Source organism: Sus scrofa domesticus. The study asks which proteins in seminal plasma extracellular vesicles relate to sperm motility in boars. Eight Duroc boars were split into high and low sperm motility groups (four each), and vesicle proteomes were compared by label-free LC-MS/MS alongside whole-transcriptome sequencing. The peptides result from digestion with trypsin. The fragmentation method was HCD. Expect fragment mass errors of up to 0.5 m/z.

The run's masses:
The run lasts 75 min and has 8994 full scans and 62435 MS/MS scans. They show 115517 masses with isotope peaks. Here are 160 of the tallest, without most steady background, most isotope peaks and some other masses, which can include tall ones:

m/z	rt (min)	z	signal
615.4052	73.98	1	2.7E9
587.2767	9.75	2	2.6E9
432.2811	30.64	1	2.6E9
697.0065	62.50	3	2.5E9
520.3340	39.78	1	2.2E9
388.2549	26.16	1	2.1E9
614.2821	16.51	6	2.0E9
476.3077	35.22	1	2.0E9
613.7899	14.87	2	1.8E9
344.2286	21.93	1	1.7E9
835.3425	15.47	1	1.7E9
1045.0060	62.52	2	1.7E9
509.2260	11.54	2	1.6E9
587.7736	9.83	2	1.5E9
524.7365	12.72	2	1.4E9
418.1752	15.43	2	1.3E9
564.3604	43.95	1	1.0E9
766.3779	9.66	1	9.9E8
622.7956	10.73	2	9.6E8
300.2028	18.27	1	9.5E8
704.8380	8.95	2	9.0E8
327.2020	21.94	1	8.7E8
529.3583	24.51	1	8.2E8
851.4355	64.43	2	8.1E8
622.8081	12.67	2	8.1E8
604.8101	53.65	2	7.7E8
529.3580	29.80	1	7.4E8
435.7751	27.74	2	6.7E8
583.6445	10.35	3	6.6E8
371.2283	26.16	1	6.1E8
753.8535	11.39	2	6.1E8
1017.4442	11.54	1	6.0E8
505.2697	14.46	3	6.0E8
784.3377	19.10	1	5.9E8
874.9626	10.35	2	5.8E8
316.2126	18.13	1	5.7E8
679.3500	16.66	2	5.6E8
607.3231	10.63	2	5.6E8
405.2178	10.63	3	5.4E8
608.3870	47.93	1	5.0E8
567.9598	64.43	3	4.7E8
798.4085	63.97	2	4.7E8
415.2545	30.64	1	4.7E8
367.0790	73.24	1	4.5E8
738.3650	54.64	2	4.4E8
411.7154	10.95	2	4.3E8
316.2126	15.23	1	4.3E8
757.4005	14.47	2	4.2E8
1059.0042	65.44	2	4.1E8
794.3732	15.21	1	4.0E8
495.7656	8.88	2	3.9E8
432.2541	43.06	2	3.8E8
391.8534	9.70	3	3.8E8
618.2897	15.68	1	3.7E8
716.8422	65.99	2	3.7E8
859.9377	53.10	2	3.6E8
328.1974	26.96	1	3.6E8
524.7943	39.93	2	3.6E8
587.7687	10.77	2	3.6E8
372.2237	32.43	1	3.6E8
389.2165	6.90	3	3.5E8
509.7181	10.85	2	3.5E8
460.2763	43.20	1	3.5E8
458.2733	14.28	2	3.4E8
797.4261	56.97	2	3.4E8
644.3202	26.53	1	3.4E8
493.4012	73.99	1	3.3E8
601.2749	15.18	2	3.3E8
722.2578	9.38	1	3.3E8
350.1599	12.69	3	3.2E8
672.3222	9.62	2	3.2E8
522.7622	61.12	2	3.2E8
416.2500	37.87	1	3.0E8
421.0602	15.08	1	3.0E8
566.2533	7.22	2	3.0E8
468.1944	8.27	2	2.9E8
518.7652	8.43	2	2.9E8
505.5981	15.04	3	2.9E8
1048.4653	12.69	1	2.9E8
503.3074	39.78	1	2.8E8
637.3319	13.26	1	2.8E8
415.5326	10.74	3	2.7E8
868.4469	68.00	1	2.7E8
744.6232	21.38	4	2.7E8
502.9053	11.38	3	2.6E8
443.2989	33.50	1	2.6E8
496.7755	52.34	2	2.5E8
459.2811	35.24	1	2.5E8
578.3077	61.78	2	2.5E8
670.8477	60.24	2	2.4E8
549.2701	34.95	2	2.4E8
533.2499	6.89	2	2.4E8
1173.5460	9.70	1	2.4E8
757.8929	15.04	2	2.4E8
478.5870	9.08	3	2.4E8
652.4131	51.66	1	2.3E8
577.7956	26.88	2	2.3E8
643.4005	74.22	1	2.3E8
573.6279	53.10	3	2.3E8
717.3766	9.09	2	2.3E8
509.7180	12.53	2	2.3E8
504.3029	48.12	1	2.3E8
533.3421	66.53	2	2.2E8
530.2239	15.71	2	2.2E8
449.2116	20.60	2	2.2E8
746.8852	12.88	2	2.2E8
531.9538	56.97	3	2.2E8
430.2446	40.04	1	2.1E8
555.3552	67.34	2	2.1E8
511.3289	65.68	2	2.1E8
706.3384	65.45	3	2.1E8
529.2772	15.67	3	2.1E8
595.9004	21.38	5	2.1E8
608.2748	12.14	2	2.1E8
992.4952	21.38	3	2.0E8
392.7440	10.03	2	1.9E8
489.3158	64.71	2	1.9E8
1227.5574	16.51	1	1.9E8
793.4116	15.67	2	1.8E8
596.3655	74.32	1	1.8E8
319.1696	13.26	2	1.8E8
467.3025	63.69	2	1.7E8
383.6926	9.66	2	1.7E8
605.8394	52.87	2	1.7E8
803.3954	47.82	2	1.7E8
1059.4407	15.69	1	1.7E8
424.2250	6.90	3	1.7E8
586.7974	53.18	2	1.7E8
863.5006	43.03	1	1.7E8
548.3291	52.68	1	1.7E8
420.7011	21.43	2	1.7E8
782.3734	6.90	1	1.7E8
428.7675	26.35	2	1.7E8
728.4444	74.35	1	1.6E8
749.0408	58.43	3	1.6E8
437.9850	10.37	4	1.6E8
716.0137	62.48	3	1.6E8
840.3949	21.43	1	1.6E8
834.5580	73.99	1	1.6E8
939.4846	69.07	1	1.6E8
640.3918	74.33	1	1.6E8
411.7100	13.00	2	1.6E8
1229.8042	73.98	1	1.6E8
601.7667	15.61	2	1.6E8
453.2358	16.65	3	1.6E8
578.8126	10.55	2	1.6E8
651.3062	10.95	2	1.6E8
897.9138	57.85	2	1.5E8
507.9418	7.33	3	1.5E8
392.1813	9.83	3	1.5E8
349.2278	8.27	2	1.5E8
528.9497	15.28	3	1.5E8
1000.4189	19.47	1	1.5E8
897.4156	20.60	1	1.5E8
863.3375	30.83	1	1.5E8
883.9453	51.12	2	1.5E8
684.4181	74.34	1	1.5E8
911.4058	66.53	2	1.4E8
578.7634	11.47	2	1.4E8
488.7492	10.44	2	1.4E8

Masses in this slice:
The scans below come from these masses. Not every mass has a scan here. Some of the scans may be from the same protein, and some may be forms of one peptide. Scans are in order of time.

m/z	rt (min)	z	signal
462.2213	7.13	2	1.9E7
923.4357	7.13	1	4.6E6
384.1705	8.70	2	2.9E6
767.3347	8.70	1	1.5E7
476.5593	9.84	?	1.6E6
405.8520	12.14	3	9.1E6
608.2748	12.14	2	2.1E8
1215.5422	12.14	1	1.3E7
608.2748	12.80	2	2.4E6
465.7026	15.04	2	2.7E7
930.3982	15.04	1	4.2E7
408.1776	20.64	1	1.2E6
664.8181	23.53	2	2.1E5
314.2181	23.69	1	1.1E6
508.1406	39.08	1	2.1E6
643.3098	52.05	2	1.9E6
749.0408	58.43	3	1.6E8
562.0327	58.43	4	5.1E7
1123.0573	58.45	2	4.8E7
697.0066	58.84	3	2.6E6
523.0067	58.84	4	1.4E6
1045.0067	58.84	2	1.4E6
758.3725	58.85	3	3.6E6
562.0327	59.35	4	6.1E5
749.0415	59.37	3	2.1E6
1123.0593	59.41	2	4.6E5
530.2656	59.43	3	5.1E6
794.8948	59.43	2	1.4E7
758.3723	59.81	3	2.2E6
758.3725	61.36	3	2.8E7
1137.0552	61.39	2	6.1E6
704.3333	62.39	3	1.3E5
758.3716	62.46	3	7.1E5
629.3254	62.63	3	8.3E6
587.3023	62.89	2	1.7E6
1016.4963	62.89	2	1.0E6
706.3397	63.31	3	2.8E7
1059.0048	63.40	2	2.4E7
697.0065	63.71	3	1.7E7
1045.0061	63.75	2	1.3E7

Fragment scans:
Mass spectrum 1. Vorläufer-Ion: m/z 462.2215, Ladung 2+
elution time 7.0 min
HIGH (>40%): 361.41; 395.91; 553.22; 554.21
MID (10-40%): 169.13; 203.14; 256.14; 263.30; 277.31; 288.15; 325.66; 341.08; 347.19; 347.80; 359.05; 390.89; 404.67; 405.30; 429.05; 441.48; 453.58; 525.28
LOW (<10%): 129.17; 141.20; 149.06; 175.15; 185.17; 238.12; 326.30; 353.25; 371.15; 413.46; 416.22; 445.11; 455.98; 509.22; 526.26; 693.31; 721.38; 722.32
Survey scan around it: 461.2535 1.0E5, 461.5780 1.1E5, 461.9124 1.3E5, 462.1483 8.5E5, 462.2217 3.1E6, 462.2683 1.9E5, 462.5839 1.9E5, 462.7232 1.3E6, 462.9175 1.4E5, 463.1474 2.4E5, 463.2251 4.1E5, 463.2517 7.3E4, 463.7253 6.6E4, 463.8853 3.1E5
Top candidate: RDSGHPASP (prob. 0.99)
Protein: Major seminal plasma glycoprotein PSP-I (P35495)
Assigned peaks: 129.17 is a1+; 203.14 is y2+; 256.14 is y3-H2O+; 277.31 is b5++; 325.66 is b6++; 341.08 is b3-H2O+; 353.25 is y4-H2O+; 359.05 is b3+; 361.41 is b7++; 371.15 is y4+; 404.67 is b8++; 416.22 is b4+; 553.22 is b5+; 554.21 is b5+ iso1; 693.31 is a7+; 721.38 is b7+

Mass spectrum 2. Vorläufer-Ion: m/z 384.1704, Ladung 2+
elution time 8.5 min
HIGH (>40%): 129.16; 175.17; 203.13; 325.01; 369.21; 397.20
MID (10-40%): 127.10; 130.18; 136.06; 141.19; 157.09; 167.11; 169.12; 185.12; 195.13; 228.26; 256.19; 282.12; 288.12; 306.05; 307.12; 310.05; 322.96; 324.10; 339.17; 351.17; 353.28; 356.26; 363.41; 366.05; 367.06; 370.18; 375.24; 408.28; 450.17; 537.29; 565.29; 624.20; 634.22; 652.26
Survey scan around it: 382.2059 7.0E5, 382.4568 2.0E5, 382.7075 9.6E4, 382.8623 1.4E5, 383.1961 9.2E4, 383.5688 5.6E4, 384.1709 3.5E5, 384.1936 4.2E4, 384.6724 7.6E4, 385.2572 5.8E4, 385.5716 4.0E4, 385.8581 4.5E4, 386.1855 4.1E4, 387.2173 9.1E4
Top candidate: DSGHPASP (prob. 0.95)
Protein: Major seminal plasma glycoprotein PSP-I (P35495)
Assigned peaks: 175.17 is a2+; 185.12 is b2-H2O+; 203.13 is y2+ or b2+; 256.19 is y3-H2O+; 375.24 is prec-H2O++; 397.20 is b4+; 537.29 is a6+; 565.29 is y6+; 652.26 is y7+ or b7+

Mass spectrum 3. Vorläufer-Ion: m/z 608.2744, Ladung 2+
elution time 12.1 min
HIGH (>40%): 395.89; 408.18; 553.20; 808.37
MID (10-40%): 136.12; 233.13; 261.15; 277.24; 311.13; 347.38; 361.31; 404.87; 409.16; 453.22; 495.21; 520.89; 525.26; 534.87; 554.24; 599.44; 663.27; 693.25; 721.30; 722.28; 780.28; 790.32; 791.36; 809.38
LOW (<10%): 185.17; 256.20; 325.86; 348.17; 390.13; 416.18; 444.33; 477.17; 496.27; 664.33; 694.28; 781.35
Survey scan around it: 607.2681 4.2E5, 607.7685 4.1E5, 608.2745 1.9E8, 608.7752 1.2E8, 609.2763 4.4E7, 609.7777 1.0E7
Compared with scan 1, the neutral mass is about 292.11 Da heavier. The peaks in common include that scan's b4+, b5+, b5++, b6++, b7+, b7++ and b8++. Shifted by that mass: scan 1's y2+ to 495.21 (y4+ here), y4+ to 663.27 (y6+ here).
Top candidate: RDSGHPASPYE (prob. 0.99)
Protein: Major seminal plasma glycoprotein PSP-I (P35495)
Assigned peaks: 136.12 is imm Y; 277.24 is b5++; 311.13 is y2+; 325.86 is b6++; 361.31 is b7++; 390.13 is y3-H2O+; 404.87 is b8++; 408.18 is y3+; 409.16 is y3+ iso1; 416.18 is b4+; 444.33 is b9-H2O++; 453.22 is b9++; 477.17 is y4-H2O+; 495.21 is y4+; 496.27 is y4+ iso1; 525.26 is a5+; 534.87 is b10++; 553.20 is b5+; 554.24 is b5+ iso1; 599.44 is prec-H2O++; 663.27 is y6+; 664.33 is y6+ iso1; 721.30 is b7+; 722.28 is b7+ iso1; 790.32 is b8-H2O+; 808.37 is b8+; 809.38 is b8+ iso1

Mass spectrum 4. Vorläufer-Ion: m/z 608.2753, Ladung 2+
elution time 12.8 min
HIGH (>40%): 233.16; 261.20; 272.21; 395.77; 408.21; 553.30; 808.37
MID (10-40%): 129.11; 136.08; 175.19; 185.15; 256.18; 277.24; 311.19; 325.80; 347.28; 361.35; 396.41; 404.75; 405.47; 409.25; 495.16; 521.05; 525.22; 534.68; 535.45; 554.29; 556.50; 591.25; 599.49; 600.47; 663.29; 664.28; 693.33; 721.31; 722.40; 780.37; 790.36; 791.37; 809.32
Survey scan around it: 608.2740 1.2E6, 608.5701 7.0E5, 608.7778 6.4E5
The same precursor as scan 3. The peaks in common include scan 3's b7+, b7++, b8+, b8++, y2+, y3+, y4+ and y6+.
Top candidate: RDSGHPASPYE (prob. 0.99)
Protein: Major seminal plasma glycoprotein PSP-I (P35495)
Assigned peaks: 129.11 is a1+; 136.08 is imm Y; 272.21 is b2+; 277.24 is b5++; 311.19 is y2+; 325.80 is b6++; 361.35 is b7++; 404.75 is b8++; 408.21 is y3+; 409.25 is y3+ iso1; 495.16 is y4+; 525.22 is a5+; 553.30 is b5+; 554.29 is b5+ iso1; 599.49 is prec-H2O++; 663.29 is y6+; 664.28 is y6+ iso1; 693.33 is a7+; 721.31 is b7+; 722.40 is b7+ iso1; 780.37 is a8+; 790.36 is b8-H2O+; 808.37 is b8+; 809.32 is b8+ iso1

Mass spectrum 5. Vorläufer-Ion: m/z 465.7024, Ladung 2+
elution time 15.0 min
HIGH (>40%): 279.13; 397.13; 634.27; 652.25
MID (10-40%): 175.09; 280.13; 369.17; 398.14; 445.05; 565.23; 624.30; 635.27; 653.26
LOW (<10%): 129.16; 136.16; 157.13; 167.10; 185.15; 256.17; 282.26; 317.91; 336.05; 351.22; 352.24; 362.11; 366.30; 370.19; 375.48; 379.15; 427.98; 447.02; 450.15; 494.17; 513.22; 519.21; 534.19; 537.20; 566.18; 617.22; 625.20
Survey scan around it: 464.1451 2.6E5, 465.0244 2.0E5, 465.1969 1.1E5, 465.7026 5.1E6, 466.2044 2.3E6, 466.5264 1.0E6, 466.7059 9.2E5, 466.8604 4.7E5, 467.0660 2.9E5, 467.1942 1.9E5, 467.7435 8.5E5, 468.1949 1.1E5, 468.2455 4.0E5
Top candidate: DSGHPASPY (prob. 0.99)
Protein: Major seminal plasma glycoprotein PSP-I (P35495)
Assigned peaks: 136.16 is imm Y; 175.09 is a2+; 185.15 is b2-H2O+; 279.13 is y2+; 366.30 is y3+; 369.17 is a4+; 379.15 is b4-H2O+; 397.13 is b4+; 398.14 is b4+ iso1; 494.17 is b5+; 534.19 is y5+; 537.20 is a6+; 565.23 is b6+; 566.18 is b6+ iso1; 624.30 is a7+; 634.27 is b7-H2O+; 652.25 is b7+

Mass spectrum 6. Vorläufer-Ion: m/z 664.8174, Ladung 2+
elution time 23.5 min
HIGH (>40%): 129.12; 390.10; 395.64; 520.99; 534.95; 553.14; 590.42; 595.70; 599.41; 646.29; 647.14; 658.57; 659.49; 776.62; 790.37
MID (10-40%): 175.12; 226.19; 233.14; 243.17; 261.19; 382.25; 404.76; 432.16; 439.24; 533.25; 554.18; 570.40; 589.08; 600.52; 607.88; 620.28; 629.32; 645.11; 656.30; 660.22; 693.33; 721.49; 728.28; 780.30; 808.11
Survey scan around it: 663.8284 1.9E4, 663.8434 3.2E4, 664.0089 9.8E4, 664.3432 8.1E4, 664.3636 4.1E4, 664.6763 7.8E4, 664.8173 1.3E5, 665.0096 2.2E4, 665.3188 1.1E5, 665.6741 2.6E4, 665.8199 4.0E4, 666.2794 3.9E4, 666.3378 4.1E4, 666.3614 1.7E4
Against scan 4, this peptide measures about 113.08 Da heavier. The peaks in common include scan 4's b5+ and b7+. Moved by the same mass: scan 4's y3+ to 520.99 (y4+ here), y6+ to 776.62 (y7+ here).
Top candidate: RDSGHPASPYEI (prob. 0.80); or something unlisted (prob. 0.20)
Protein: Major seminal plasma glycoprotein PSP-I (P35495), if the peptide is right
Assigned peaks: 129.12 is a1+; 261.19 is y2+; 520.99 is y4+; 553.14 is b5+; 554.18 is b5+ iso1; 693.33 is a7+; 721.49 is b7+; 776.62 is y7+; 780.30 is a8+

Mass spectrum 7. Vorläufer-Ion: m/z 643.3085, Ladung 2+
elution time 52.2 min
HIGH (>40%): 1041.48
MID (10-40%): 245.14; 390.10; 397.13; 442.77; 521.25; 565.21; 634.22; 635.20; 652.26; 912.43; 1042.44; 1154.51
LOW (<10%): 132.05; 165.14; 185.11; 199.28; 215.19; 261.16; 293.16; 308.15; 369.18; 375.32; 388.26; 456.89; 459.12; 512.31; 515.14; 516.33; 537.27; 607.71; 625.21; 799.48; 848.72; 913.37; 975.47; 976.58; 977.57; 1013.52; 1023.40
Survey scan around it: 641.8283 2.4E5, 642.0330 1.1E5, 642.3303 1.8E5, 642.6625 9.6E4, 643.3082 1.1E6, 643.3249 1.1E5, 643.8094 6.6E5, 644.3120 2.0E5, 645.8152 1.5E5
Relative to scan 5, the neutral mass is about 355.21 Da heavier. Recurring here: that scan's b4+, b6+ and b7+.
Top candidate: DSGHPASPYEII (prob. 0.99)
Protein: Major seminal plasma glycoprotein PSP-I (P35495)
Assigned peaks: 132.05 is y1+; 185.11 is b2-H2O+; 245.14 is y2+; 369.18 is a4+; 375.32 is b8++; 397.13 is b4+; 521.25 is b10++; 537.27 is y4+; 565.21 is b6+; 652.26 is b7+; 912.43 is b9+; 913.37 is b9+ iso1; 1023.40 is b10-H2O+; 1041.48 is b10+; 1042.44 is b10+ iso1; 1154.51 is b11+

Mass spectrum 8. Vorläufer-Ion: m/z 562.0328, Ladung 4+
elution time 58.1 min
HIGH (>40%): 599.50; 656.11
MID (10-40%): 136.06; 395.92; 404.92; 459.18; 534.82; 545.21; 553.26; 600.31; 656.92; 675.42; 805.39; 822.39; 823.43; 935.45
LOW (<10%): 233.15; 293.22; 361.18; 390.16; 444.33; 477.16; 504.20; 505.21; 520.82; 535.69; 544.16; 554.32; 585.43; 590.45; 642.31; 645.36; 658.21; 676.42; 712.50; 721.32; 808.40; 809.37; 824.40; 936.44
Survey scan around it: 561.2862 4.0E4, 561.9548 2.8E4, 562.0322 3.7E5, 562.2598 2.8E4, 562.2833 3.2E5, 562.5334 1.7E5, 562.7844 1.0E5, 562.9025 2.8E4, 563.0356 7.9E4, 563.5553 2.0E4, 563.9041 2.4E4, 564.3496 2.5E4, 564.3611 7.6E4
Compared with scan 4, this peptide measures about 1029.57 Da heavier. Shared peaks include that scan's b5+, b7+, b7++, b8+ and b8++.
Top candidate: RDSGHPASPYEIIFLRDSQG (prob. 0.90)
Protein: Major seminal plasma glycoprotein PSP-I (P35495)
Assigned peaks: 136.06 is imm Y; 361.18 is b7++; 404.92 is b8++; 534.82 is b10++; 544.16 is y5-H2O+; 545.21 is y5-NH3+; 553.26 is b5+; 554.32 is b5+ iso1; 590.45 is b11-H2O++; 599.50 is b11++; 656.11 is b12++; 675.42 is y6+; 676.42 is y6+ iso1; 712.50 is b13++; 721.32 is b7+; 805.39 is y7-NH3+; 808.40 is b8+; 809.37 is b8+ iso1; 822.39 is y7+; 823.43 is y7+ iso1; 935.45 is y8+; 936.44 is y8+ iso1

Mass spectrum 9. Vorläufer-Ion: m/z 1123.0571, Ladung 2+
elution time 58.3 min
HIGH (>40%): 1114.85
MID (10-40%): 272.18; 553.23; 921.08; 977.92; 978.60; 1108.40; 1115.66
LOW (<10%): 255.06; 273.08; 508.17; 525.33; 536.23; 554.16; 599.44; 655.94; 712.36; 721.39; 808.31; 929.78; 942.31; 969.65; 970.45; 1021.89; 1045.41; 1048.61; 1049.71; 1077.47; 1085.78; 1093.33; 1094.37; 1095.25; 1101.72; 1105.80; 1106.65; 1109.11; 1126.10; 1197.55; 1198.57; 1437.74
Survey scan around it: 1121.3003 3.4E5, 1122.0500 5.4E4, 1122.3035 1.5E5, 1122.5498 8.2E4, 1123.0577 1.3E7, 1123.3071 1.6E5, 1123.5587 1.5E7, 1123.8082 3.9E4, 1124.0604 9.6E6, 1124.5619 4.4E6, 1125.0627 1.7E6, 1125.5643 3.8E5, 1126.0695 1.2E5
Same neutral mass as scan 8, in a different charge state and at about the same time. The peaks in common include scan 8's b5+, b7+, b8+, b11++ and b12++.
Top candidate: RDSGHPASPYEIIFLRDSQG (prob. 0.99)
Protein: Major seminal plasma glycoprotein PSP-I (P35495)
Assigned peaks: 255.06 is b2-NH3+; 272.18 is b2+; 525.33 is a5+; 536.23 is b5-NH3+; 553.23 is b5+; 554.16 is b5+ iso1; 599.44 is b11++; 655.94 is b12++; 721.39 is b7+; 808.31 is b8+; 977.92 is b17++; 1048.61 is y9+; 1049.71 is y9+ iso1; 1197.55 is b11+; 1198.57 is b11+ iso1; 1437.74 is y12+

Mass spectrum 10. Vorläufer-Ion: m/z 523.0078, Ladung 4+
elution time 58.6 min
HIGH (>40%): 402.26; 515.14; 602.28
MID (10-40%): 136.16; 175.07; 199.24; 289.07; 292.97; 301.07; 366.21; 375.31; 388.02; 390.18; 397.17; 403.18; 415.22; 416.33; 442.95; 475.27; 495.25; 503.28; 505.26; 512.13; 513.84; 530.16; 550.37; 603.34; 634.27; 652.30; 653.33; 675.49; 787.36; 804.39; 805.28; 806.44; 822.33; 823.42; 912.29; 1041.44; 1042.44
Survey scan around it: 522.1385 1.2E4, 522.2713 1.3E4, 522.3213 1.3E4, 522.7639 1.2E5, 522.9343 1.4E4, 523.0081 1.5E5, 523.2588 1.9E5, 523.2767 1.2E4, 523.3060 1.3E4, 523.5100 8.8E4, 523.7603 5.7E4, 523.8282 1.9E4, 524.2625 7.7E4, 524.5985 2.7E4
Relative to scan 9, the neutral mass is about 156.10 Da lighter. Shifted by that mass: that scan's b5+ to 397.17 (b4+ here), b8+ to 652.30 (b7+ here), b11+ to 1041.44 (b10+ here).
Top candidate: DSGHPASPYEIIFLRDSQG (prob. 0.90)
Protein: Major seminal plasma glycoprotein PSP-I (P35495)
Assigned peaks: 136.16 is imm Y; 175.07 is a2+; 199.24 is b4++; 375.31 is b8++; 397.17 is b4+; 634.27 is b12++ or b7-H2O+; 652.30 is b7+; 653.33 is b7+ iso1; 675.49 is y6+; 804.39 is y7-H2O+; 822.33 is y7+; 912.29 is b9+; 1041.44 is b10+; 1042.44 is b10+ iso1

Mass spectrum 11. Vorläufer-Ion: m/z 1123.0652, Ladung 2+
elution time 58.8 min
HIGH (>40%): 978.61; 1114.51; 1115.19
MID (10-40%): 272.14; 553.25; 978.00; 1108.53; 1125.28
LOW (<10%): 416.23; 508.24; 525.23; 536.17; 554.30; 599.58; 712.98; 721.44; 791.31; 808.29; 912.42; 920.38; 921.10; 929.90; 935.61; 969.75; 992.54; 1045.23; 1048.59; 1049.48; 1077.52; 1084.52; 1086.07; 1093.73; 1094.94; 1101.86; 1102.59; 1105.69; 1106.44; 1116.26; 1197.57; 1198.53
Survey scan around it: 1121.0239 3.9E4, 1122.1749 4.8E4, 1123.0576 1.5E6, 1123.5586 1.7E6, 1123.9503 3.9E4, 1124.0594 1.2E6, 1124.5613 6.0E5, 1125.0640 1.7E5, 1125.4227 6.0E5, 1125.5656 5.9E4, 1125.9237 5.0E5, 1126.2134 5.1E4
Same neutral mass as scan 8, at another charge. Recurring here: that scan's b5+, b7+, b8+ and y8+.
Top candidate: RDSGHPASPYEIIFLRDSQG (prob. 0.90)
Protein: Major seminal plasma glycoprotein PSP-I (P35495)
Assigned peaks: 272.14 is b2+; 416.23 is b4+; 525.23 is a5+; 536.17 is b5-NH3+; 553.25 is b5+; 721.44 is b7+; 791.31 is b8-NH3+; 808.29 is b8+; 935.61 is y8+; 978.00 is b17++; 1045.23 is y19++; 1048.59 is y9+; 1049.48 is y9+ iso1; 1114.51 is prec-H2O++; 1197.57 is b11+; 1198.53 is b11+ iso1

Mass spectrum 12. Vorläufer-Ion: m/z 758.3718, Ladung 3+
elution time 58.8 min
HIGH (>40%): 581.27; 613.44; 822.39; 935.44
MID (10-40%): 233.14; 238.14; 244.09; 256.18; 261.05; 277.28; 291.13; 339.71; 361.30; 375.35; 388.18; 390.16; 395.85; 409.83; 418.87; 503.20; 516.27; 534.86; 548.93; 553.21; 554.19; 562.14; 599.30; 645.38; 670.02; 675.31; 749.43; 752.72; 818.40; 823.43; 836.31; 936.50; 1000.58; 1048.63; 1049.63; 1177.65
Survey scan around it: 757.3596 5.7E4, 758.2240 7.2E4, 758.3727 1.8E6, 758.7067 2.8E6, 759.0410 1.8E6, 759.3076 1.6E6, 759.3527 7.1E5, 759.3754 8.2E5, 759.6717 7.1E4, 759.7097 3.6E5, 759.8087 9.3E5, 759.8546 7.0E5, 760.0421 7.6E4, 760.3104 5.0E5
Top candidate: no confident match

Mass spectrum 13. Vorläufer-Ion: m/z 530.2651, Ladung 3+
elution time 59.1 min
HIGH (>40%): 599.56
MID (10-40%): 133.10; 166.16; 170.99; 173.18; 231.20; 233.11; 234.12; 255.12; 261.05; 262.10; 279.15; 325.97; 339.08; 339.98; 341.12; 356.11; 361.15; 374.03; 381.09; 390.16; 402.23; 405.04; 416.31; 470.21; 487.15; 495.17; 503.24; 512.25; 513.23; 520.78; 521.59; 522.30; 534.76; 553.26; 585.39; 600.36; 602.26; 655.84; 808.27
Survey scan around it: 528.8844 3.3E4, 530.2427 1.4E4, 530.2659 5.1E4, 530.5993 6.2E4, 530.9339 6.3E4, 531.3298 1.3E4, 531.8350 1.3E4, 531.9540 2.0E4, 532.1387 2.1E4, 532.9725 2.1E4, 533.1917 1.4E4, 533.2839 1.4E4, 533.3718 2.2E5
Against scan 4, the neutral mass is about 373.24 Da heavier. Recurring here: scan 4's b5+, b6++, b7++, b8+ and b8++.
Top candidate: RDSGHPASPYEIIF (prob. 0.99)
Protein: Major seminal plasma glycoprotein PSP-I (P35495)
Assigned peaks: 166.16 is y1+; 255.12 is b2-NH3+; 262.10 is y2-NH3+; 279.15 is y2+; 325.97 is b6++; 361.15 is b7++; 405.04 is b8++; 416.31 is b4+; 503.24 is y4-H2O+; 534.76 is b10++; 553.26 is b5+; 599.56 is b11++; 655.84 is b12++; 808.27 is b8+

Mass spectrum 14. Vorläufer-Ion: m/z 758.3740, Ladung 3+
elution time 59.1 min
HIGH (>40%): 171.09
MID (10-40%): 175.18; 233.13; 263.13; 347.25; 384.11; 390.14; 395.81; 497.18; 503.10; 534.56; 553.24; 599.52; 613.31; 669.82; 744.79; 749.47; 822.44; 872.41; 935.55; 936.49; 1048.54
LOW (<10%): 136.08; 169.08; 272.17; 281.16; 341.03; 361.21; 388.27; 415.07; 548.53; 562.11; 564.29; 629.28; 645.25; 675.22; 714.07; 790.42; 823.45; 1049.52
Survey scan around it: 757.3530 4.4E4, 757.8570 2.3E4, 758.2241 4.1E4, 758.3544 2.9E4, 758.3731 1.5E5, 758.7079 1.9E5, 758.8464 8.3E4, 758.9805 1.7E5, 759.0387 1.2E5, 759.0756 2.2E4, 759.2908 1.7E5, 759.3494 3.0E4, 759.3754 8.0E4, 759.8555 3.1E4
Top candidate: RDSGHPAS[Formyl]PYEIIFLRDSQG (prob. 0.30); or something unlisted (prob. 0.70)
Protein: Major seminal plasma glycoprotein PSP-I (P35495), if the peptide is right
Assigned peaks: 136.08 is imm Y; 171.09 is b3-H2O++; 272.17 is b2+; 361.21 is b7++; 388.27 is a4+ or y4-H2O+; 553.24 is b5+; 562.11 is y5+; 613.31 is b11++; 669.82 is b12++; 675.22 is y6+; 822.44 is y7+; 823.45 is y7+ iso1; 935.55 is y8+; 1048.54 is y9+; 1049.52 is y9+ iso1

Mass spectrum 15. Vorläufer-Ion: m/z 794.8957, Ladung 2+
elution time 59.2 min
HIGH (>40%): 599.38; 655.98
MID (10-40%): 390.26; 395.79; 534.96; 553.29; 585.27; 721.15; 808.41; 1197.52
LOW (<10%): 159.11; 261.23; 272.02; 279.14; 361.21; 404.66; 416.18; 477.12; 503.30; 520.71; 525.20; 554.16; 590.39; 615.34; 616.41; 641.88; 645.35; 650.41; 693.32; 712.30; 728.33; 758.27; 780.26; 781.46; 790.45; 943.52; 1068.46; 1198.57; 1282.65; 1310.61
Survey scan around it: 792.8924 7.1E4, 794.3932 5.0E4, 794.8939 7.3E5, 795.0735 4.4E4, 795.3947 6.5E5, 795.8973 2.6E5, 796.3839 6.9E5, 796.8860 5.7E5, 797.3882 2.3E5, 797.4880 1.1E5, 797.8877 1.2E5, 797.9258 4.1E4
The same neutral mass as scan 13, at another charge and at about the same time. The peaks in common include that scan's b5+, b7++, b8+, b8++, b10++, b11++, b12++ and y2+.
Top candidate: RDSGHPASPYEIIF (prob. 0.99)
Protein: Major seminal plasma glycoprotein PSP-I (P35495)
Assigned peaks: 261.23 is y2-H2O+; 272.02 is b2+; 279.14 is y2+; 361.21 is b7++; 395.79 is b8-H2O++; 404.66 is b8++; 416.18 is b4+; 503.30 is y4-H2O+; 525.20 is a5+; 534.96 is b10++; 553.29 is b5+; 554.16 is b5+ iso1; 590.39 is b11-H2O++; 599.38 is b11++; 655.98 is b12++; 693.32 is a7+; 712.30 is b13++; 721.15 is b7+; 781.46 is y6+; 790.45 is b8-H2O+; 808.41 is b8+; 1068.46 is b10+; 1197.52 is b11+; 1198.57 is b11+ iso1; 1282.65 is a12+; 1310.61 is b12+

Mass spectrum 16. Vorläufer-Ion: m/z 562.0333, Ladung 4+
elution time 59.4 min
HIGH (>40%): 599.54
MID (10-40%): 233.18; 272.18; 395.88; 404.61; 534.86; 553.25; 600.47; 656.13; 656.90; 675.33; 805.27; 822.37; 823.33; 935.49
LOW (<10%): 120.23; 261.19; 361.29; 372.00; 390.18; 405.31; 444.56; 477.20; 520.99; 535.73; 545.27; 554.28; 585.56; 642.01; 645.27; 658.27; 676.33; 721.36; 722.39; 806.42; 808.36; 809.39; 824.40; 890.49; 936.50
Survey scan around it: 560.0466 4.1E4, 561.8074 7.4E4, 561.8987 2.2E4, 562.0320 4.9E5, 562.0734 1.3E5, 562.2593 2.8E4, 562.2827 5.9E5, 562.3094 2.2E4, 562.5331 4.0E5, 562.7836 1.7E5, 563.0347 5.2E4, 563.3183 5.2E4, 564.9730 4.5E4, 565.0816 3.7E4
The same precursor as scan 8. Shared peaks include scan 8's b8+, b8++, b10++, b11++, b12++, y6+, y7+ and y8+.
Top candidate: RDSGHPASPYEIIFLRDSQG (prob. 0.90)
Protein: Major seminal plasma glycoprotein PSP-I (P35495)
Assigned peaks: 272.18 is b2+; 361.29 is b7++; 404.61 is b8++; 534.86 is b10++; 545.27 is y5-NH3+; 553.25 is b5+; 554.28 is b5+ iso1; 599.54 is b11++; 656.13 is b12++; 658.27 is y6-NH3+; 675.33 is y6+; 676.33 is y6+ iso1; 721.36 is b7+; 808.36 is b8+; 809.39 is b8+ iso1; 822.37 is y7+; 823.33 is y7+ iso1; 935.49 is y8+; 936.50 is y8+ iso1

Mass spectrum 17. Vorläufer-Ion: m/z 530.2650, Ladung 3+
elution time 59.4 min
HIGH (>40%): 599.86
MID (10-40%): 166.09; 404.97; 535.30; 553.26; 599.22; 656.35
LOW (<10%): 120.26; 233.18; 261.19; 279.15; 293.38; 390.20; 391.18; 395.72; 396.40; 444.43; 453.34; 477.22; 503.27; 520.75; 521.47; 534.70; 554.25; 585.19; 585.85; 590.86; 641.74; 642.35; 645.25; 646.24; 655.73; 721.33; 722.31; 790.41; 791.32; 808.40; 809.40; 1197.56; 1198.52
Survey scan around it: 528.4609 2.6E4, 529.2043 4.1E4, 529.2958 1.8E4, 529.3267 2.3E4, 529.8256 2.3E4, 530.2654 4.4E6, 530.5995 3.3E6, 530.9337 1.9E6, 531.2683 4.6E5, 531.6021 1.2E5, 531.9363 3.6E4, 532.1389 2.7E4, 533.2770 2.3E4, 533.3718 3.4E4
The same precursor as scan 13 and at about the same time. The peaks in common include scan 13's b5+, b8+, b8++, b10++, b11++, b12++, y1+ and y2+.
Top candidate: RDSGHPASPYEIIF (prob. 0.99)
Protein: Major seminal plasma glycoprotein PSP-I (P35495)
Assigned peaks: 166.09 is y1+; 261.19 is y2-H2O+; 279.15 is y2+; 395.72 is b8-H2O++; 404.97 is b8++; 453.34 is b9++; 503.27 is y4-H2O+; 534.70 is b10++; 553.26 is b5+; 554.25 is b5+ iso1; 599.22 is b11++; 655.73 is b12++; 721.33 is b7+; 790.41 is b8-H2O+; 808.40 is b8+; 1197.56 is b11+

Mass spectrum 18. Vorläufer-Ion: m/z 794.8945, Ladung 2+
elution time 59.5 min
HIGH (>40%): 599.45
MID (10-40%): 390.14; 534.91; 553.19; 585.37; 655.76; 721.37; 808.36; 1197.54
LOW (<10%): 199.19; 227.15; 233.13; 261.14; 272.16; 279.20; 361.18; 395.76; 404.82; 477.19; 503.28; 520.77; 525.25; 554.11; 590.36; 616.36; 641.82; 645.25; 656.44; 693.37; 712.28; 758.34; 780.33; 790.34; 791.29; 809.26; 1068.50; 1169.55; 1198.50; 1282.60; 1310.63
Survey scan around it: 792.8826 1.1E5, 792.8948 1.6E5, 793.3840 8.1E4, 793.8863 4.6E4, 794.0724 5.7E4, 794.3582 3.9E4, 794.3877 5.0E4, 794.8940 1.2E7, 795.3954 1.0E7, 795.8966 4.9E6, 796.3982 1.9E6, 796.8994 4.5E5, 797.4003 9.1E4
Same neutral mass as scan 13, at another charge and at about the same time. The peaks in common include that scan's b5+, b7++, b8+, b8++, b10++, b11++, b12++ and y2+.
Top candidate: RDSGHPASPYEIIF (prob. 0.99)
Protein: Major seminal plasma glycoprotein PSP-I (P35495)
Assigned peaks: 261.14 is y2-H2O+; 272.16 is b2+; 279.20 is y2+; 361.18 is b7++; 404.82 is b8++; 503.28 is y4-H2O+; 525.25 is a5+; 534.91 is b10++; 553.19 is b5+; 554.11 is b5+ iso1; 599.45 is b11++; 655.76 is b12++; 693.37 is a7+; 721.37 is b7+; 780.33 is a8+; 790.34 is b8-H2O+; 808.36 is b8+; 809.26 is b8+ iso1; 1068.50 is b10+; 1169.55 is a11+; 1197.54 is b11+; 1198.50 is b11+ iso1; 1282.60 is a12+; 1310.63 is b12+

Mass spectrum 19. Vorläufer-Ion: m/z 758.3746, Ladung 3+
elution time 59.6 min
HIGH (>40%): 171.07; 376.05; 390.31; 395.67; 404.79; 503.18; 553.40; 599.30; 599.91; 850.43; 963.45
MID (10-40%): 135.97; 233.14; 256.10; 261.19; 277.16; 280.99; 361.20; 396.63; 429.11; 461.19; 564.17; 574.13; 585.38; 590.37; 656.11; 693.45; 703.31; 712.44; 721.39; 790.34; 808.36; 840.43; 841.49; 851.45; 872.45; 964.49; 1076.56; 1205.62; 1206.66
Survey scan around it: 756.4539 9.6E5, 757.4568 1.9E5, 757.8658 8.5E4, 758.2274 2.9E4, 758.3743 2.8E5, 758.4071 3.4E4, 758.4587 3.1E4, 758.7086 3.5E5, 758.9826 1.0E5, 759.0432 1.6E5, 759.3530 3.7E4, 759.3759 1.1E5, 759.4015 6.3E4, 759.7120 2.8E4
Top candidate: RDSGHPASPYEIIFLRDS[Formyl]QG (prob. 0.35); or something unlisted (prob. 0.65)
Protein: Major seminal plasma glycoprotein PSP-I (P35495), if the peptide is right
Assigned peaks: 135.97 is imm Y; 277.16 is b5++; 361.20 is b7++; 404.79 is b8++; 553.40 is b5+; 590.37 is y5+; 599.30 is b11++; 656.11 is b12++; 693.45 is a7+; 703.31 is y6+ or b7-H2O+; 712.44 is b13++; 721.39 is b7+; 790.34 is b8-H2O+; 808.36 is b8+; 850.43 is y7+; 851.45 is y7+ iso1; 963.45 is y8+; 964.49 is y8+ iso1; 1076.56 is y9+; 1205.62 is y10+; 1206.66 is y10+ iso1

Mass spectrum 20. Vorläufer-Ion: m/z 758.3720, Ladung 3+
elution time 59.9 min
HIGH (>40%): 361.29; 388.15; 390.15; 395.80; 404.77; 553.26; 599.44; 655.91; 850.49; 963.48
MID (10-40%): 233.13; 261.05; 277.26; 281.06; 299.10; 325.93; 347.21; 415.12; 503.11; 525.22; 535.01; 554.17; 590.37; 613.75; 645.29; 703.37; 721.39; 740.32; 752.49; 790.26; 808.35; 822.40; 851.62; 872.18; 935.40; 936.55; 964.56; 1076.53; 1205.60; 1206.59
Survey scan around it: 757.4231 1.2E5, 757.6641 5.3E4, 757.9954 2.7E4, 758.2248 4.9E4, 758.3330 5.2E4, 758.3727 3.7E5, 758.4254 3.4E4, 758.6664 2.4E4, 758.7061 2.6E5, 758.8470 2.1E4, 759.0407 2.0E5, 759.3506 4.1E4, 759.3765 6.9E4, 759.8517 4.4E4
Against scan 11, the neutral mass is about 27.98 Da heavier. Recurring here: scan 11's b5+, b7+ and b8+. Shifted by that mass: that scan's y8+ to 963.48, y9+ to 1076.53.
Top candidate: RDSGHPASPYEIIFLRDS[Formyl]QG (prob. 0.80); or something unlisted (prob. 0.20)
Protein: Major seminal plasma glycoprotein PSP-I (P35495), if the peptide is right
Assigned peaks: 277.26 is b5++; 325.93 is b6++; 361.29 is b7++; 404.77 is b8++; 525.22 is a5+; 535.01 is b10++; 553.26 is b5+; 554.17 is b5+ iso1; 590.37 is y5+ or b11-H2O++; 599.44 is b11++; 655.91 is b12++; 703.37 is y6+; 721.39 is b7+; 752.49 is prec-H2O+++; 808.35 is b8+; 850.49 is y7+; 851.62 is y7+ iso1; 963.48 is y8+; 964.56 is y8+ iso1; 1076.53 is y9+; 1205.60 is y10+

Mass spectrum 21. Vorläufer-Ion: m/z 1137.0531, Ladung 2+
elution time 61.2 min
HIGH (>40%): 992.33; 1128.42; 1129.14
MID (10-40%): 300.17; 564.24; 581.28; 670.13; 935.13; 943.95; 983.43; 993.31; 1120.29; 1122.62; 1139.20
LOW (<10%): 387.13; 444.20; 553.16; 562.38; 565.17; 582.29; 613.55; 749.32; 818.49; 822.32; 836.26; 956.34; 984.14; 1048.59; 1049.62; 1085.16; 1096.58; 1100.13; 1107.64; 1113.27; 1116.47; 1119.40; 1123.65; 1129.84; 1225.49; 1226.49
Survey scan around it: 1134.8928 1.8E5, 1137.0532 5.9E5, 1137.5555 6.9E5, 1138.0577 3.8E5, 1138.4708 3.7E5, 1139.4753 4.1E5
Relative to scan 11, the neutral mass is about 27.98 Da heavier. The peaks in common include scan 11's y9+. Shifted by that mass: scan 11's b2+ to 300.17, b4+ to 444.20, b5+ to 581.28, b7+ to 749.32, b8+ to 836.26.
Top candidate: [Formyl]-RDSGHPASPYEIIFLRDSQG (prob. 0.85); or something unlisted (prob. 0.15)
Protein: Major seminal plasma glycoprotein PSP-I (P35495)
Assigned peaks: 300.17 is b2+; 387.13 is b3+; 444.20 is b4+; 553.16 is a5+; 562.38 is y5+; 564.24 is b5-NH3+; 565.17 is b5-NH3+ iso1; 581.28 is b5+; 582.29 is b5+ iso1; 613.55 is b11++; 749.32 is b7+; 818.49 is b8-H2O+; 822.32 is y7+; 836.26 is b8+; 943.95 is y17++; 992.33 is b17++; 1048.59 is y9+; 1096.58 is b10+; 1128.42 is prec-H2O++; 1225.49 is b11+; 1226.49 is b11+ iso1

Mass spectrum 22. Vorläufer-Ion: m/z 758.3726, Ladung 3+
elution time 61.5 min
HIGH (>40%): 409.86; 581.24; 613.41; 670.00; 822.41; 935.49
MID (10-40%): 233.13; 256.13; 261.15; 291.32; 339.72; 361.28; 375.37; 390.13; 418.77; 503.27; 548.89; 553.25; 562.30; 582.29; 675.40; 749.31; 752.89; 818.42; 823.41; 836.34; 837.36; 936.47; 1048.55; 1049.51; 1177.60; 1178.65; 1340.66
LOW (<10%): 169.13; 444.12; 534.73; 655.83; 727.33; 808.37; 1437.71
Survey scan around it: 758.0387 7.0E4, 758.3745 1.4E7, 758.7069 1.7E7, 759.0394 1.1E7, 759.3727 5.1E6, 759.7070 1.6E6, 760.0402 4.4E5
Same neutral mass as scan 21, at another charge and at about the same time. The peaks in common include that scan's b4+, b5+, b7+, b8+, b11++, y5+, y7+ and y9+.
Top candidate: [Formyl]-RDSGHPASPYEIIFLRDSQG (prob. 0.65); or RDS[Formyl]GHPASPYEIIFLRDSQG (prob. 0.15); or something unlisted (prob. 0.20)
The doubt is over which residue is modified.
Protein: Major seminal plasma glycoprotein PSP-I (P35495), if the peptide is right
Assigned peaks under the best match: 291.32 is b5++ or y3+; 339.72 is b6++; 375.37 is b7++; 418.77 is b8++; 444.12 is b4+; 548.89 is b10++; 553.25 is a5+; 562.30 is y5+; 581.24 is b5+; 582.29 is b5+ iso1; 613.41 is b11++; 670.00 is b12++; 675.40 is y6+; 749.31 is b7+; 808.37 is a8+; 818.42 is b8-H2O+; 822.41 is y7+; 823.41 is y7+ iso1; 836.34 is b8+; 837.36 is b8+ iso1; 935.49 is y8+; 936.47 is y8+ iso1; 1048.55 is y9+; 1049.51 is y9+ iso1; 1177.60 is y10+; 1178.65 is y10+ iso1; 1340.66 is y11+; 1437.71 is y12+

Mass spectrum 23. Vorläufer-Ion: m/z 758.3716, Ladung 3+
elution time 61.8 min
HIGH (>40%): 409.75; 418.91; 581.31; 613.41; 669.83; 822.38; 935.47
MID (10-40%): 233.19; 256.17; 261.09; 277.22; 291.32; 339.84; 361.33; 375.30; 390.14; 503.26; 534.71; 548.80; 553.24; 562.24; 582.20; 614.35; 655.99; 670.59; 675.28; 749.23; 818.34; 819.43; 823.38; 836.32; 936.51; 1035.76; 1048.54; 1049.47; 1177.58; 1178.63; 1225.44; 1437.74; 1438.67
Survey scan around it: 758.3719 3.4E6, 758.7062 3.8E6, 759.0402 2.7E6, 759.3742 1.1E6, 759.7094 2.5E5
The same neutral mass as scan 21, in a different charge state. Shared peaks include that scan's b5+, b7+, b8+, b11+, b11++, y5+, y7+ and y9+.
Top candidate: [Formyl]-RDSGHPASPYEIIFLRDSQG (prob. 0.80); or RDS[Formyl]GHPASPYEIIFLRDSQG (prob. 0.05); or something unlisted (prob. 0.15)
The doubt is over which residue is modified.
Protein: Major seminal plasma glycoprotein PSP-I (P35495)
Assigned peaks under the best match: 291.32 is b5++; 339.84 is b6++; 375.30 is b7++; 418.91 is b8++; 548.80 is b10++; 553.24 is a5+; 562.24 is y5+; 581.31 is b5+; 582.20 is b5+ iso1; 613.41 is b11++; 669.83 is b12++; 675.28 is y6+; 749.23 is b7+; 818.34 is b8-H2O+; 819.43 is b8-H2O+ iso1; 822.38 is y7+; 823.38 is y7+ iso1; 836.32 is b8+; 935.47 is y8+; 936.51 is y8+ iso1; 1035.76 is b18++; 1048.54 is y9+; 1049.47 is y9+ iso1; 1177.58 is y10+; 1178.63 is y10+ iso1; 1225.44 is b11+; 1437.74 is y12+

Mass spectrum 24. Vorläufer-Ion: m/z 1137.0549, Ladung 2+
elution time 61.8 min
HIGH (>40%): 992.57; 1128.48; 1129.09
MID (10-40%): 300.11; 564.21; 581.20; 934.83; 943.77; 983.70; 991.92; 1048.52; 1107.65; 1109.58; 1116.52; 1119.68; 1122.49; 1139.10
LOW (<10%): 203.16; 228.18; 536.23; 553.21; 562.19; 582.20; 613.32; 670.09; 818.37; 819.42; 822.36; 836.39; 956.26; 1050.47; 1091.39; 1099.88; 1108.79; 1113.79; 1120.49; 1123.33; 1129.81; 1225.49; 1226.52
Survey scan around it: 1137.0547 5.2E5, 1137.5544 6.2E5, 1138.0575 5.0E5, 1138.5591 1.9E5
The same precursor as scan 21. Recurring here: scan 21's b8+, b11+, b11++, b17++, y5+, y7+, y9+ and y17++.
Top candidate: [Formyl]-RDSGHPASPYEIIFLRDSQG (prob. 0.75); or something unlisted (prob. 0.25)
Protein: Major seminal plasma glycoprotein PSP-I (P35495), if the peptide is right
Assigned peaks: 300.11 is b2+; 553.21 is a5+; 562.19 is y5+; 564.21 is b5-NH3+; 581.20 is b5+; 582.20 is b5+ iso1; 613.32 is b11++; 818.37 is b8-H2O+; 819.42 is b8-NH3+; 822.36 is y7+; 836.39 is b8+; 934.83 is b16++ or y17-H2O++; 943.77 is y17++; 991.92 is b17++; 1048.52 is y9+; 1128.48 is prec-H2O++; 1225.49 is b11+; 1226.52 is b11+ iso1

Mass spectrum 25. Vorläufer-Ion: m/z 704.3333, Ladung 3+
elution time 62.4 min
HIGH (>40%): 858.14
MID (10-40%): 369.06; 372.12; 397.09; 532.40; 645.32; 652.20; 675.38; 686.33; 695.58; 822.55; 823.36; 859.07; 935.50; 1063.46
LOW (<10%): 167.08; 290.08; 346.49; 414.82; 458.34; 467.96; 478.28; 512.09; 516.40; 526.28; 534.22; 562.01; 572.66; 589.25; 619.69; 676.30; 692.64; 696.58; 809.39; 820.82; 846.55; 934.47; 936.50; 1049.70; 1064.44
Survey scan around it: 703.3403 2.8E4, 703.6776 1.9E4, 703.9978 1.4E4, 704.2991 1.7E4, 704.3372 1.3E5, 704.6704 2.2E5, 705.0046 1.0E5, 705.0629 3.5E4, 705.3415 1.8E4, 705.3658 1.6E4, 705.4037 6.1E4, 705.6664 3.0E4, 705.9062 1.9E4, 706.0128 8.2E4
Top candidate: none found

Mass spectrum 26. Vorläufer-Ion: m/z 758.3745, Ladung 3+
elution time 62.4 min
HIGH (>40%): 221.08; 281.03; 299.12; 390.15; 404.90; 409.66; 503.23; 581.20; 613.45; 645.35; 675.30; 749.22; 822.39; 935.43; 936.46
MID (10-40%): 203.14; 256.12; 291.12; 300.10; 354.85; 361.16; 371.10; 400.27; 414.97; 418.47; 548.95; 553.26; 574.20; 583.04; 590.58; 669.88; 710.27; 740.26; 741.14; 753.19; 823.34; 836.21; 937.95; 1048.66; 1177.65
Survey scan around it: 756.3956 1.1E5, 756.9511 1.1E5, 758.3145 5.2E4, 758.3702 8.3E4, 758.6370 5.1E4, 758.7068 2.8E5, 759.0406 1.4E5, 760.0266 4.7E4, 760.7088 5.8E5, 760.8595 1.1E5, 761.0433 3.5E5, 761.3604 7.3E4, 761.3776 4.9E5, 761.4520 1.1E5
Same neutral mass as scan 21, in a different charge state. Shared peaks include that scan's b5+, b7+, b8+, b11++, y7+ and y9+.
Top candidate: [Formyl]-RDSGHPASPYEIIFLRDSQG (prob. 0.80); or something unlisted (prob. 0.20)
Protein: Major seminal plasma glycoprotein PSP-I (P35495), if the peptide is right
Assigned peaks: 291.12 is y3+; 418.47 is b8++; 548.95 is b10++; 581.20 is b5+; 613.45 is b11++; 669.88 is b12++; 675.30 is y6+; 710.27 is y12-H2O++; 749.22 is b7+; 822.39 is y7+; 823.34 is y7+ iso1; 836.21 is b8+; 935.43 is y8+; 936.46 is y8+ iso1; 1048.66 is y9+; 1177.65 is y10+

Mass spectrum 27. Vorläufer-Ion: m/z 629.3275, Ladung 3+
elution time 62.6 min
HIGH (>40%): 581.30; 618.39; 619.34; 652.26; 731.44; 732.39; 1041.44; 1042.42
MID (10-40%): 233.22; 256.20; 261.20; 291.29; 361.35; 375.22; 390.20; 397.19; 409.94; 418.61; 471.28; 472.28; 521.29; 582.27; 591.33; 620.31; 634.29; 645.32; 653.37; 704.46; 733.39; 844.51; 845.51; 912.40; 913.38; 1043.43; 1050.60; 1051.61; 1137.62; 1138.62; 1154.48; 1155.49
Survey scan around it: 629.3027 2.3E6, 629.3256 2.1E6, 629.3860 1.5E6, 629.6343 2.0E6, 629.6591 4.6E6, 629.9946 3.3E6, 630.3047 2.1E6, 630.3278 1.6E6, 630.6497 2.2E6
Top candidate: unassigned

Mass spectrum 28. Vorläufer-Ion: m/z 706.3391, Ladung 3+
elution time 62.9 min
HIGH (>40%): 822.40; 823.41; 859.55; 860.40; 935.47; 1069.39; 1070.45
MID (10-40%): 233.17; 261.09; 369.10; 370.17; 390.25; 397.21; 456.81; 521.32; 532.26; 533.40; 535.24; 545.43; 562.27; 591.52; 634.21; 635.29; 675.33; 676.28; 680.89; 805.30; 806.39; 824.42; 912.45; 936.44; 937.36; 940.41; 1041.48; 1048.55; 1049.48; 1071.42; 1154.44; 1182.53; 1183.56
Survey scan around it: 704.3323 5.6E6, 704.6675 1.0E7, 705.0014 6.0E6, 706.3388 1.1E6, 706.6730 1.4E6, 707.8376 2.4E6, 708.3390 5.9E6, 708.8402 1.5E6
Top candidate: [Formyl]-DSGHPASPYEIIFLRDSQG (prob. 0.15); or DSGHPAS[Formyl]PYEIIFLRDSQG (prob. 0.10); or something unlisted (prob. 0.75)
The doubt is over which residue is modified.
Protein: Major seminal plasma glycoprotein PSP-I (P35495), if the peptide is right
Assigned peaks under the best match: 535.24 is b10++; 562.27 is y5+; 675.33 is y6+; 676.28 is y6+ iso1; 805.30 is y7-NH3+; 822.40 is y7+; 823.41 is y7+ iso1; 935.47 is y8+; 936.44 is y8+ iso1; 940.41 is b9+; 1048.55 is y9+; 1049.48 is y9+ iso1; 1069.39 is b10+; 1070.45 is b10+ iso1; 1182.53 is b11+; 1183.56 is b11+ iso1

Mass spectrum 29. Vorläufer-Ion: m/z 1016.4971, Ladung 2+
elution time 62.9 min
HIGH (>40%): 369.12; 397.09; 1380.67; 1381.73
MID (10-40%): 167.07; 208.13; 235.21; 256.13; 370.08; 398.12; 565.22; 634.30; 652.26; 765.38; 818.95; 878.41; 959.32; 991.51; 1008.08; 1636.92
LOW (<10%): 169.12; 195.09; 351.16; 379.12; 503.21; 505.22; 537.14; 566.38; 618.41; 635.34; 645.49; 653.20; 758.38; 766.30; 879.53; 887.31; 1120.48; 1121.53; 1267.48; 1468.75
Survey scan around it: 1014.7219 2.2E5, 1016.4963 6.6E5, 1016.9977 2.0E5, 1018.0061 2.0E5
Relative to scan 10, this peptide measures about 57.02 Da lighter. Shared peaks include that scan's b4+ and b7+. Moved by the same mass: that scan's y6+ to 618.41 (y5+ here), y7+ to 765.38 (y6+ here).
Top candidate: DSGHPASPYEIIFLRDSQ (prob. 0.99)
Protein: Major seminal plasma glycoprotein PSP-I (P35495)
Assigned peaks: 369.12 is a4+; 379.12 is b4-H2O+; 397.09 is b4+; 398.12 is b4+ iso1; 505.22 is y4+; 537.14 is a6+; 565.22 is b6+; 618.41 is y5+; 634.30 is b7-H2O+ or b12++; 652.26 is b7+; 653.20 is b7+ iso1; 765.38 is y6+; 766.30 is y6+ iso1; 878.41 is y7+; 879.53 is y7+ iso1; 887.31 is y15++; 959.32 is y17++; 991.51 is y8+; 1120.48 is y9+; 1267.48 is b12+; 1380.67 is y11+

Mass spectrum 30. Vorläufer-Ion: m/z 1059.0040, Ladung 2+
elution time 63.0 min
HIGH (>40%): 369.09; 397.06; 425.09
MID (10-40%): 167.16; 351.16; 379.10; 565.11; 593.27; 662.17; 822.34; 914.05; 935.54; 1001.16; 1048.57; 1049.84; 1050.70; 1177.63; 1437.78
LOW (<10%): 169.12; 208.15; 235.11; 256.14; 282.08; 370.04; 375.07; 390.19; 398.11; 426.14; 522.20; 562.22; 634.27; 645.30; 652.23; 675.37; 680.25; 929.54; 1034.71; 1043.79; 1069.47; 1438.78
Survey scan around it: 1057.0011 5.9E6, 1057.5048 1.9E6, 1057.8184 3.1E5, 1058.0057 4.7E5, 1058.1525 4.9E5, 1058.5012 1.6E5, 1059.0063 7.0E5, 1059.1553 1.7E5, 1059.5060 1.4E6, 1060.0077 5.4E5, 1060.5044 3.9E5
Top candidate: DSGHPAS[Formyl]PYEIIFLRDSQG (prob. 0.45); or [Formyl]-DSGHPASPYEIIFLRDSQG (prob. 0.30); or DS[Formyl]GHPASPYEIIFLRDSQG (prob. 0.05); or something unlisted (prob. 0.20)
The doubt is over which residue is modified.
Protein: Major seminal plasma glycoprotein PSP-I (P35495), if the peptide is right
Assigned peaks under the best match: 369.09 is a4+; 379.10 is b4-H2O+; 397.06 is b4+; 398.11 is b4+ iso1; 562.22 is y5+; 565.11 is b6+; 652.23 is a7+; 662.17 is b7-H2O+; 675.37 is y6+; 680.25 is b7+; 822.34 is y7+; 914.05 is b16++; 929.54 is y16++; 935.54 is y8+; 1001.16 is y18++; 1048.57 is y9+; 1049.84 is prec-H2O++; 1069.47 is b10+; 1177.63 is y10+; 1437.78 is y12+; 1438.78 is y12+ iso1

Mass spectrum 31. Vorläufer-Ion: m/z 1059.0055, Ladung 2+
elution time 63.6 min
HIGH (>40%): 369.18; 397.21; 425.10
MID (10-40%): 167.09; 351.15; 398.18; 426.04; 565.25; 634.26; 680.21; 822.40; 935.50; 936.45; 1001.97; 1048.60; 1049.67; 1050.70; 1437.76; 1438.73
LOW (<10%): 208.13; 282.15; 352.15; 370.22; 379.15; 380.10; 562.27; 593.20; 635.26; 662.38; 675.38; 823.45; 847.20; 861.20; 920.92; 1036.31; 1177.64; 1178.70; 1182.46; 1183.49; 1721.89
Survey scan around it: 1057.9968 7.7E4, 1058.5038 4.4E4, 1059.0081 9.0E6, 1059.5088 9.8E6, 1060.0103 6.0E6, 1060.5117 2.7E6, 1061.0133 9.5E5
Relative to scan 10, the neutral mass is about 27.99 Da heavier. The peaks in common include that scan's b4+, y6+ and y7+. Shifted by that mass: scan 10's b7+ to 680.21.
Top candidate: DSGHPAS[Formyl]PYEIIFLRDSQG (prob. 0.75); or [Formyl]-DSGHPASPYEIIFLRDSQG (prob. 0.10); or something unlisted (prob. 0.15)
The doubt is over which residue is modified.
Protein: Major seminal plasma glycoprotein PSP-I (P35495)
Assigned peaks under the best match: 369.18 is a4+; 379.15 is b4-H2O+; 397.21 is b4+; 398.18 is b4+ iso1; 562.27 is y5+; 565.25 is b6+; 675.38 is y6+; 680.21 is b7+; 822.40 is y7+; 823.45 is y7+ iso1; 861.20 is y15++; 935.50 is y8+; 936.45 is y8+ iso1; 1001.97 is y18++; 1048.60 is y9+; 1177.64 is y10+; 1182.46 is b11+; 1437.76 is y12+

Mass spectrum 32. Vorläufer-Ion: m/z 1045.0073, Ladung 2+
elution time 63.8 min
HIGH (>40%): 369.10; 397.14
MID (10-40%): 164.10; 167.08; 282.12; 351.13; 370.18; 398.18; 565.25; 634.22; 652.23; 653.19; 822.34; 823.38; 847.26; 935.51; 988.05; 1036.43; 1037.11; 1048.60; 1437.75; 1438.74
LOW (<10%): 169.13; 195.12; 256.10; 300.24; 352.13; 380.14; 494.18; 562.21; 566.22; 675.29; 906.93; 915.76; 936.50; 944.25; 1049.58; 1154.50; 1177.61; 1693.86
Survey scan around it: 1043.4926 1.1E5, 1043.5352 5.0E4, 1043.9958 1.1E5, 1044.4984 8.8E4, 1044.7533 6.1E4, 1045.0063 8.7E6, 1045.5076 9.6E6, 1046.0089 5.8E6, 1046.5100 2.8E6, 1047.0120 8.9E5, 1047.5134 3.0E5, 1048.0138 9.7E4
Same neutral mass as scan 10, at another charge, but 5 min later. Recurring here: scan 10's b4+, b7+, y6+ and y7+.
Top candidate: DSGHPASPYEIIFLRDSQG (prob. 0.99)
Protein: Major seminal plasma glycoprotein PSP-I (P35495)
Assigned peaks: 369.10 is a4+; 380.14 is b4-NH3+; 397.14 is b4+; 398.18 is b4+ iso1; 494.18 is b5+; 562.21 is y5+; 565.25 is b6+; 566.22 is b6+ iso1; 634.22 is b7-H2O+; 652.23 is b7+; 653.19 is b7+ iso1; 675.29 is y6+; 822.34 is y7+; 847.26 is y15++; 915.76 is y16++; 935.51 is y8+; 936.50 is y8+ iso1; 944.25 is y17++; 1048.60 is y9+; 1049.58 is y9+ iso1; 1154.50 is b11+; 1177.61 is y10+; 1437.75 is y12+

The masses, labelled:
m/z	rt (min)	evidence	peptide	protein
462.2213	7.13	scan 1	RDSGHPASP	Major seminal plasma glycoprotein PSP-I (P35495)
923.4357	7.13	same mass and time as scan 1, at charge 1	RDSGHPASP	Major seminal plasma glycoprotein PSP-I (P35495)
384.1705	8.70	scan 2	DSGHPASP	Major seminal plasma glycoprotein PSP-I (P35495)
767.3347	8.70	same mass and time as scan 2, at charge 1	DSGHPASP	Major seminal plasma glycoprotein PSP-I (P35495)
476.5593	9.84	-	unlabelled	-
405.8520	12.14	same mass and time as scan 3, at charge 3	RDSGHPASPYE	Major seminal plasma glycoprotein PSP-I (P35495)
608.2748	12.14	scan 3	RDSGHPASPYE	Major seminal plasma glycoprotein PSP-I (P35495)
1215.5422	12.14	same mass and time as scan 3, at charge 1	RDSGHPASPYE	Major seminal plasma glycoprotein PSP-I (P35495)
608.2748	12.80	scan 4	RDSGHPASPYE	Major seminal plasma glycoprotein PSP-I (P35495)
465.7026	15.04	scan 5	DSGHPASPY	Major seminal plasma glycoprotein PSP-I (P35495)
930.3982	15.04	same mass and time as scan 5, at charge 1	DSGHPASPY	Major seminal plasma glycoprotein PSP-I (P35495)
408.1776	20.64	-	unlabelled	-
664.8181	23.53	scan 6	RDSGHPASPYEI (uncertain)	Major seminal plasma glycoprotein PSP-I (P35495), if the peptide is right
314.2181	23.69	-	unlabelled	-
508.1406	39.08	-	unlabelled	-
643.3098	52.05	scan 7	DSGHPASPYEII	Major seminal plasma glycoprotein PSP-I (P35495)
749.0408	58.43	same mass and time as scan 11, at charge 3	RDSGHPASPYEIIFLRDSQG	Major seminal plasma glycoprotein PSP-I (P35495)
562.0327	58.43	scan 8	RDSGHPASPYEIIFLRDSQG	Major seminal plasma glycoprotein PSP-I (P35495)
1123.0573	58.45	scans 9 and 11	RDSGHPASPYEIIFLRDSQG	Major seminal plasma glycoprotein PSP-I (P35495)
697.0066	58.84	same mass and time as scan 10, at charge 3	DSGHPASPYEIIFLRDSQG	Major seminal plasma glycoprotein PSP-I (P35495)
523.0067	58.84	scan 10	DSGHPASPYEIIFLRDSQG	Major seminal plasma glycoprotein PSP-I (P35495)
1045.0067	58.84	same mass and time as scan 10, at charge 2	DSGHPASPYEIIFLRDSQG	Major seminal plasma glycoprotein PSP-I (P35495)
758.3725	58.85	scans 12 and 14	RDSGHPAS[Formyl]PYEIIFLRDSQG (only a guess)	Major seminal plasma glycoprotein PSP-I (P35495), if the peptide is right
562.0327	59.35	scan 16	RDSGHPASPYEIIFLRDSQG	Major seminal plasma glycoprotein PSP-I (P35495)
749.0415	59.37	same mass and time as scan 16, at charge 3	RDSGHPASPYEIIFLRDSQG	Major seminal plasma glycoprotein PSP-I (P35495)
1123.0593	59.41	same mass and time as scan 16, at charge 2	RDSGHPASPYEIIFLRDSQG	Major seminal plasma glycoprotein PSP-I (P35495)
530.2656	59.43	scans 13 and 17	RDSGHPASPYEIIF	Major seminal plasma glycoprotein PSP-I (P35495)
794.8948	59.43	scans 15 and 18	RDSGHPASPYEIIF	Major seminal plasma glycoprotein PSP-I (P35495)
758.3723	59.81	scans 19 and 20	RDSGHPASPYEIIFLRDS[Formyl]QG (uncertain)	Major seminal plasma glycoprotein PSP-I (P35495), if the peptide is right
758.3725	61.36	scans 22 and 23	[Formyl]-RDSGHPASPYEIIFLRDSQG (site uncertain)	Major seminal plasma glycoprotein PSP-I (P35495)
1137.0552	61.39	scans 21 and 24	[Formyl]-RDSGHPASPYEIIFLRDSQG	Major seminal plasma glycoprotein PSP-I (P35495)
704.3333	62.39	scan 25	unlabelled	-
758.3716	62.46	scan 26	[Formyl]-RDSGHPASPYEIIFLRDSQG (uncertain)	Major seminal plasma glycoprotein PSP-I (P35495), if the peptide is right
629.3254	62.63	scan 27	unlabelled	-
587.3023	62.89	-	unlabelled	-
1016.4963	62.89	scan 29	DSGHPASPYEIIFLRDSQ	Major seminal plasma glycoprotein PSP-I (P35495)
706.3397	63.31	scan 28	[Formyl]-DSGHPASPYEIIFLRDSQG (only a guess)	Major seminal plasma glycoprotein PSP-I (P35495), if the peptide is right
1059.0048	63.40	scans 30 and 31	DSGHPAS[Formyl]PYEIIFLRDSQG (site uncertain)	Major seminal plasma glycoprotein PSP-I (P35495)
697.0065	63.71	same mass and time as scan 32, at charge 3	DSGHPASPYEIIFLRDSQG	Major seminal plasma glycoprotein PSP-I (P35495)
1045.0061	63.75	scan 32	DSGHPASPYEIIFLRDSQG	Major seminal plasma glycoprotein PSP-I (P35495)

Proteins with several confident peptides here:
- Scans 1, 2, 3, 4, 5, 7, 8, 9, 10, 11, 13, 15, 16, 17, 18, 21, 23, 29, 31 and 32: 9 peptides of Major seminal plasma glycoprotein PSP-I (P35495). These scans cover residues 114-133 of its 133 residues. Scans 6, 14, 19, 20, 22, 24, 26, 28 and 30 may belong here too.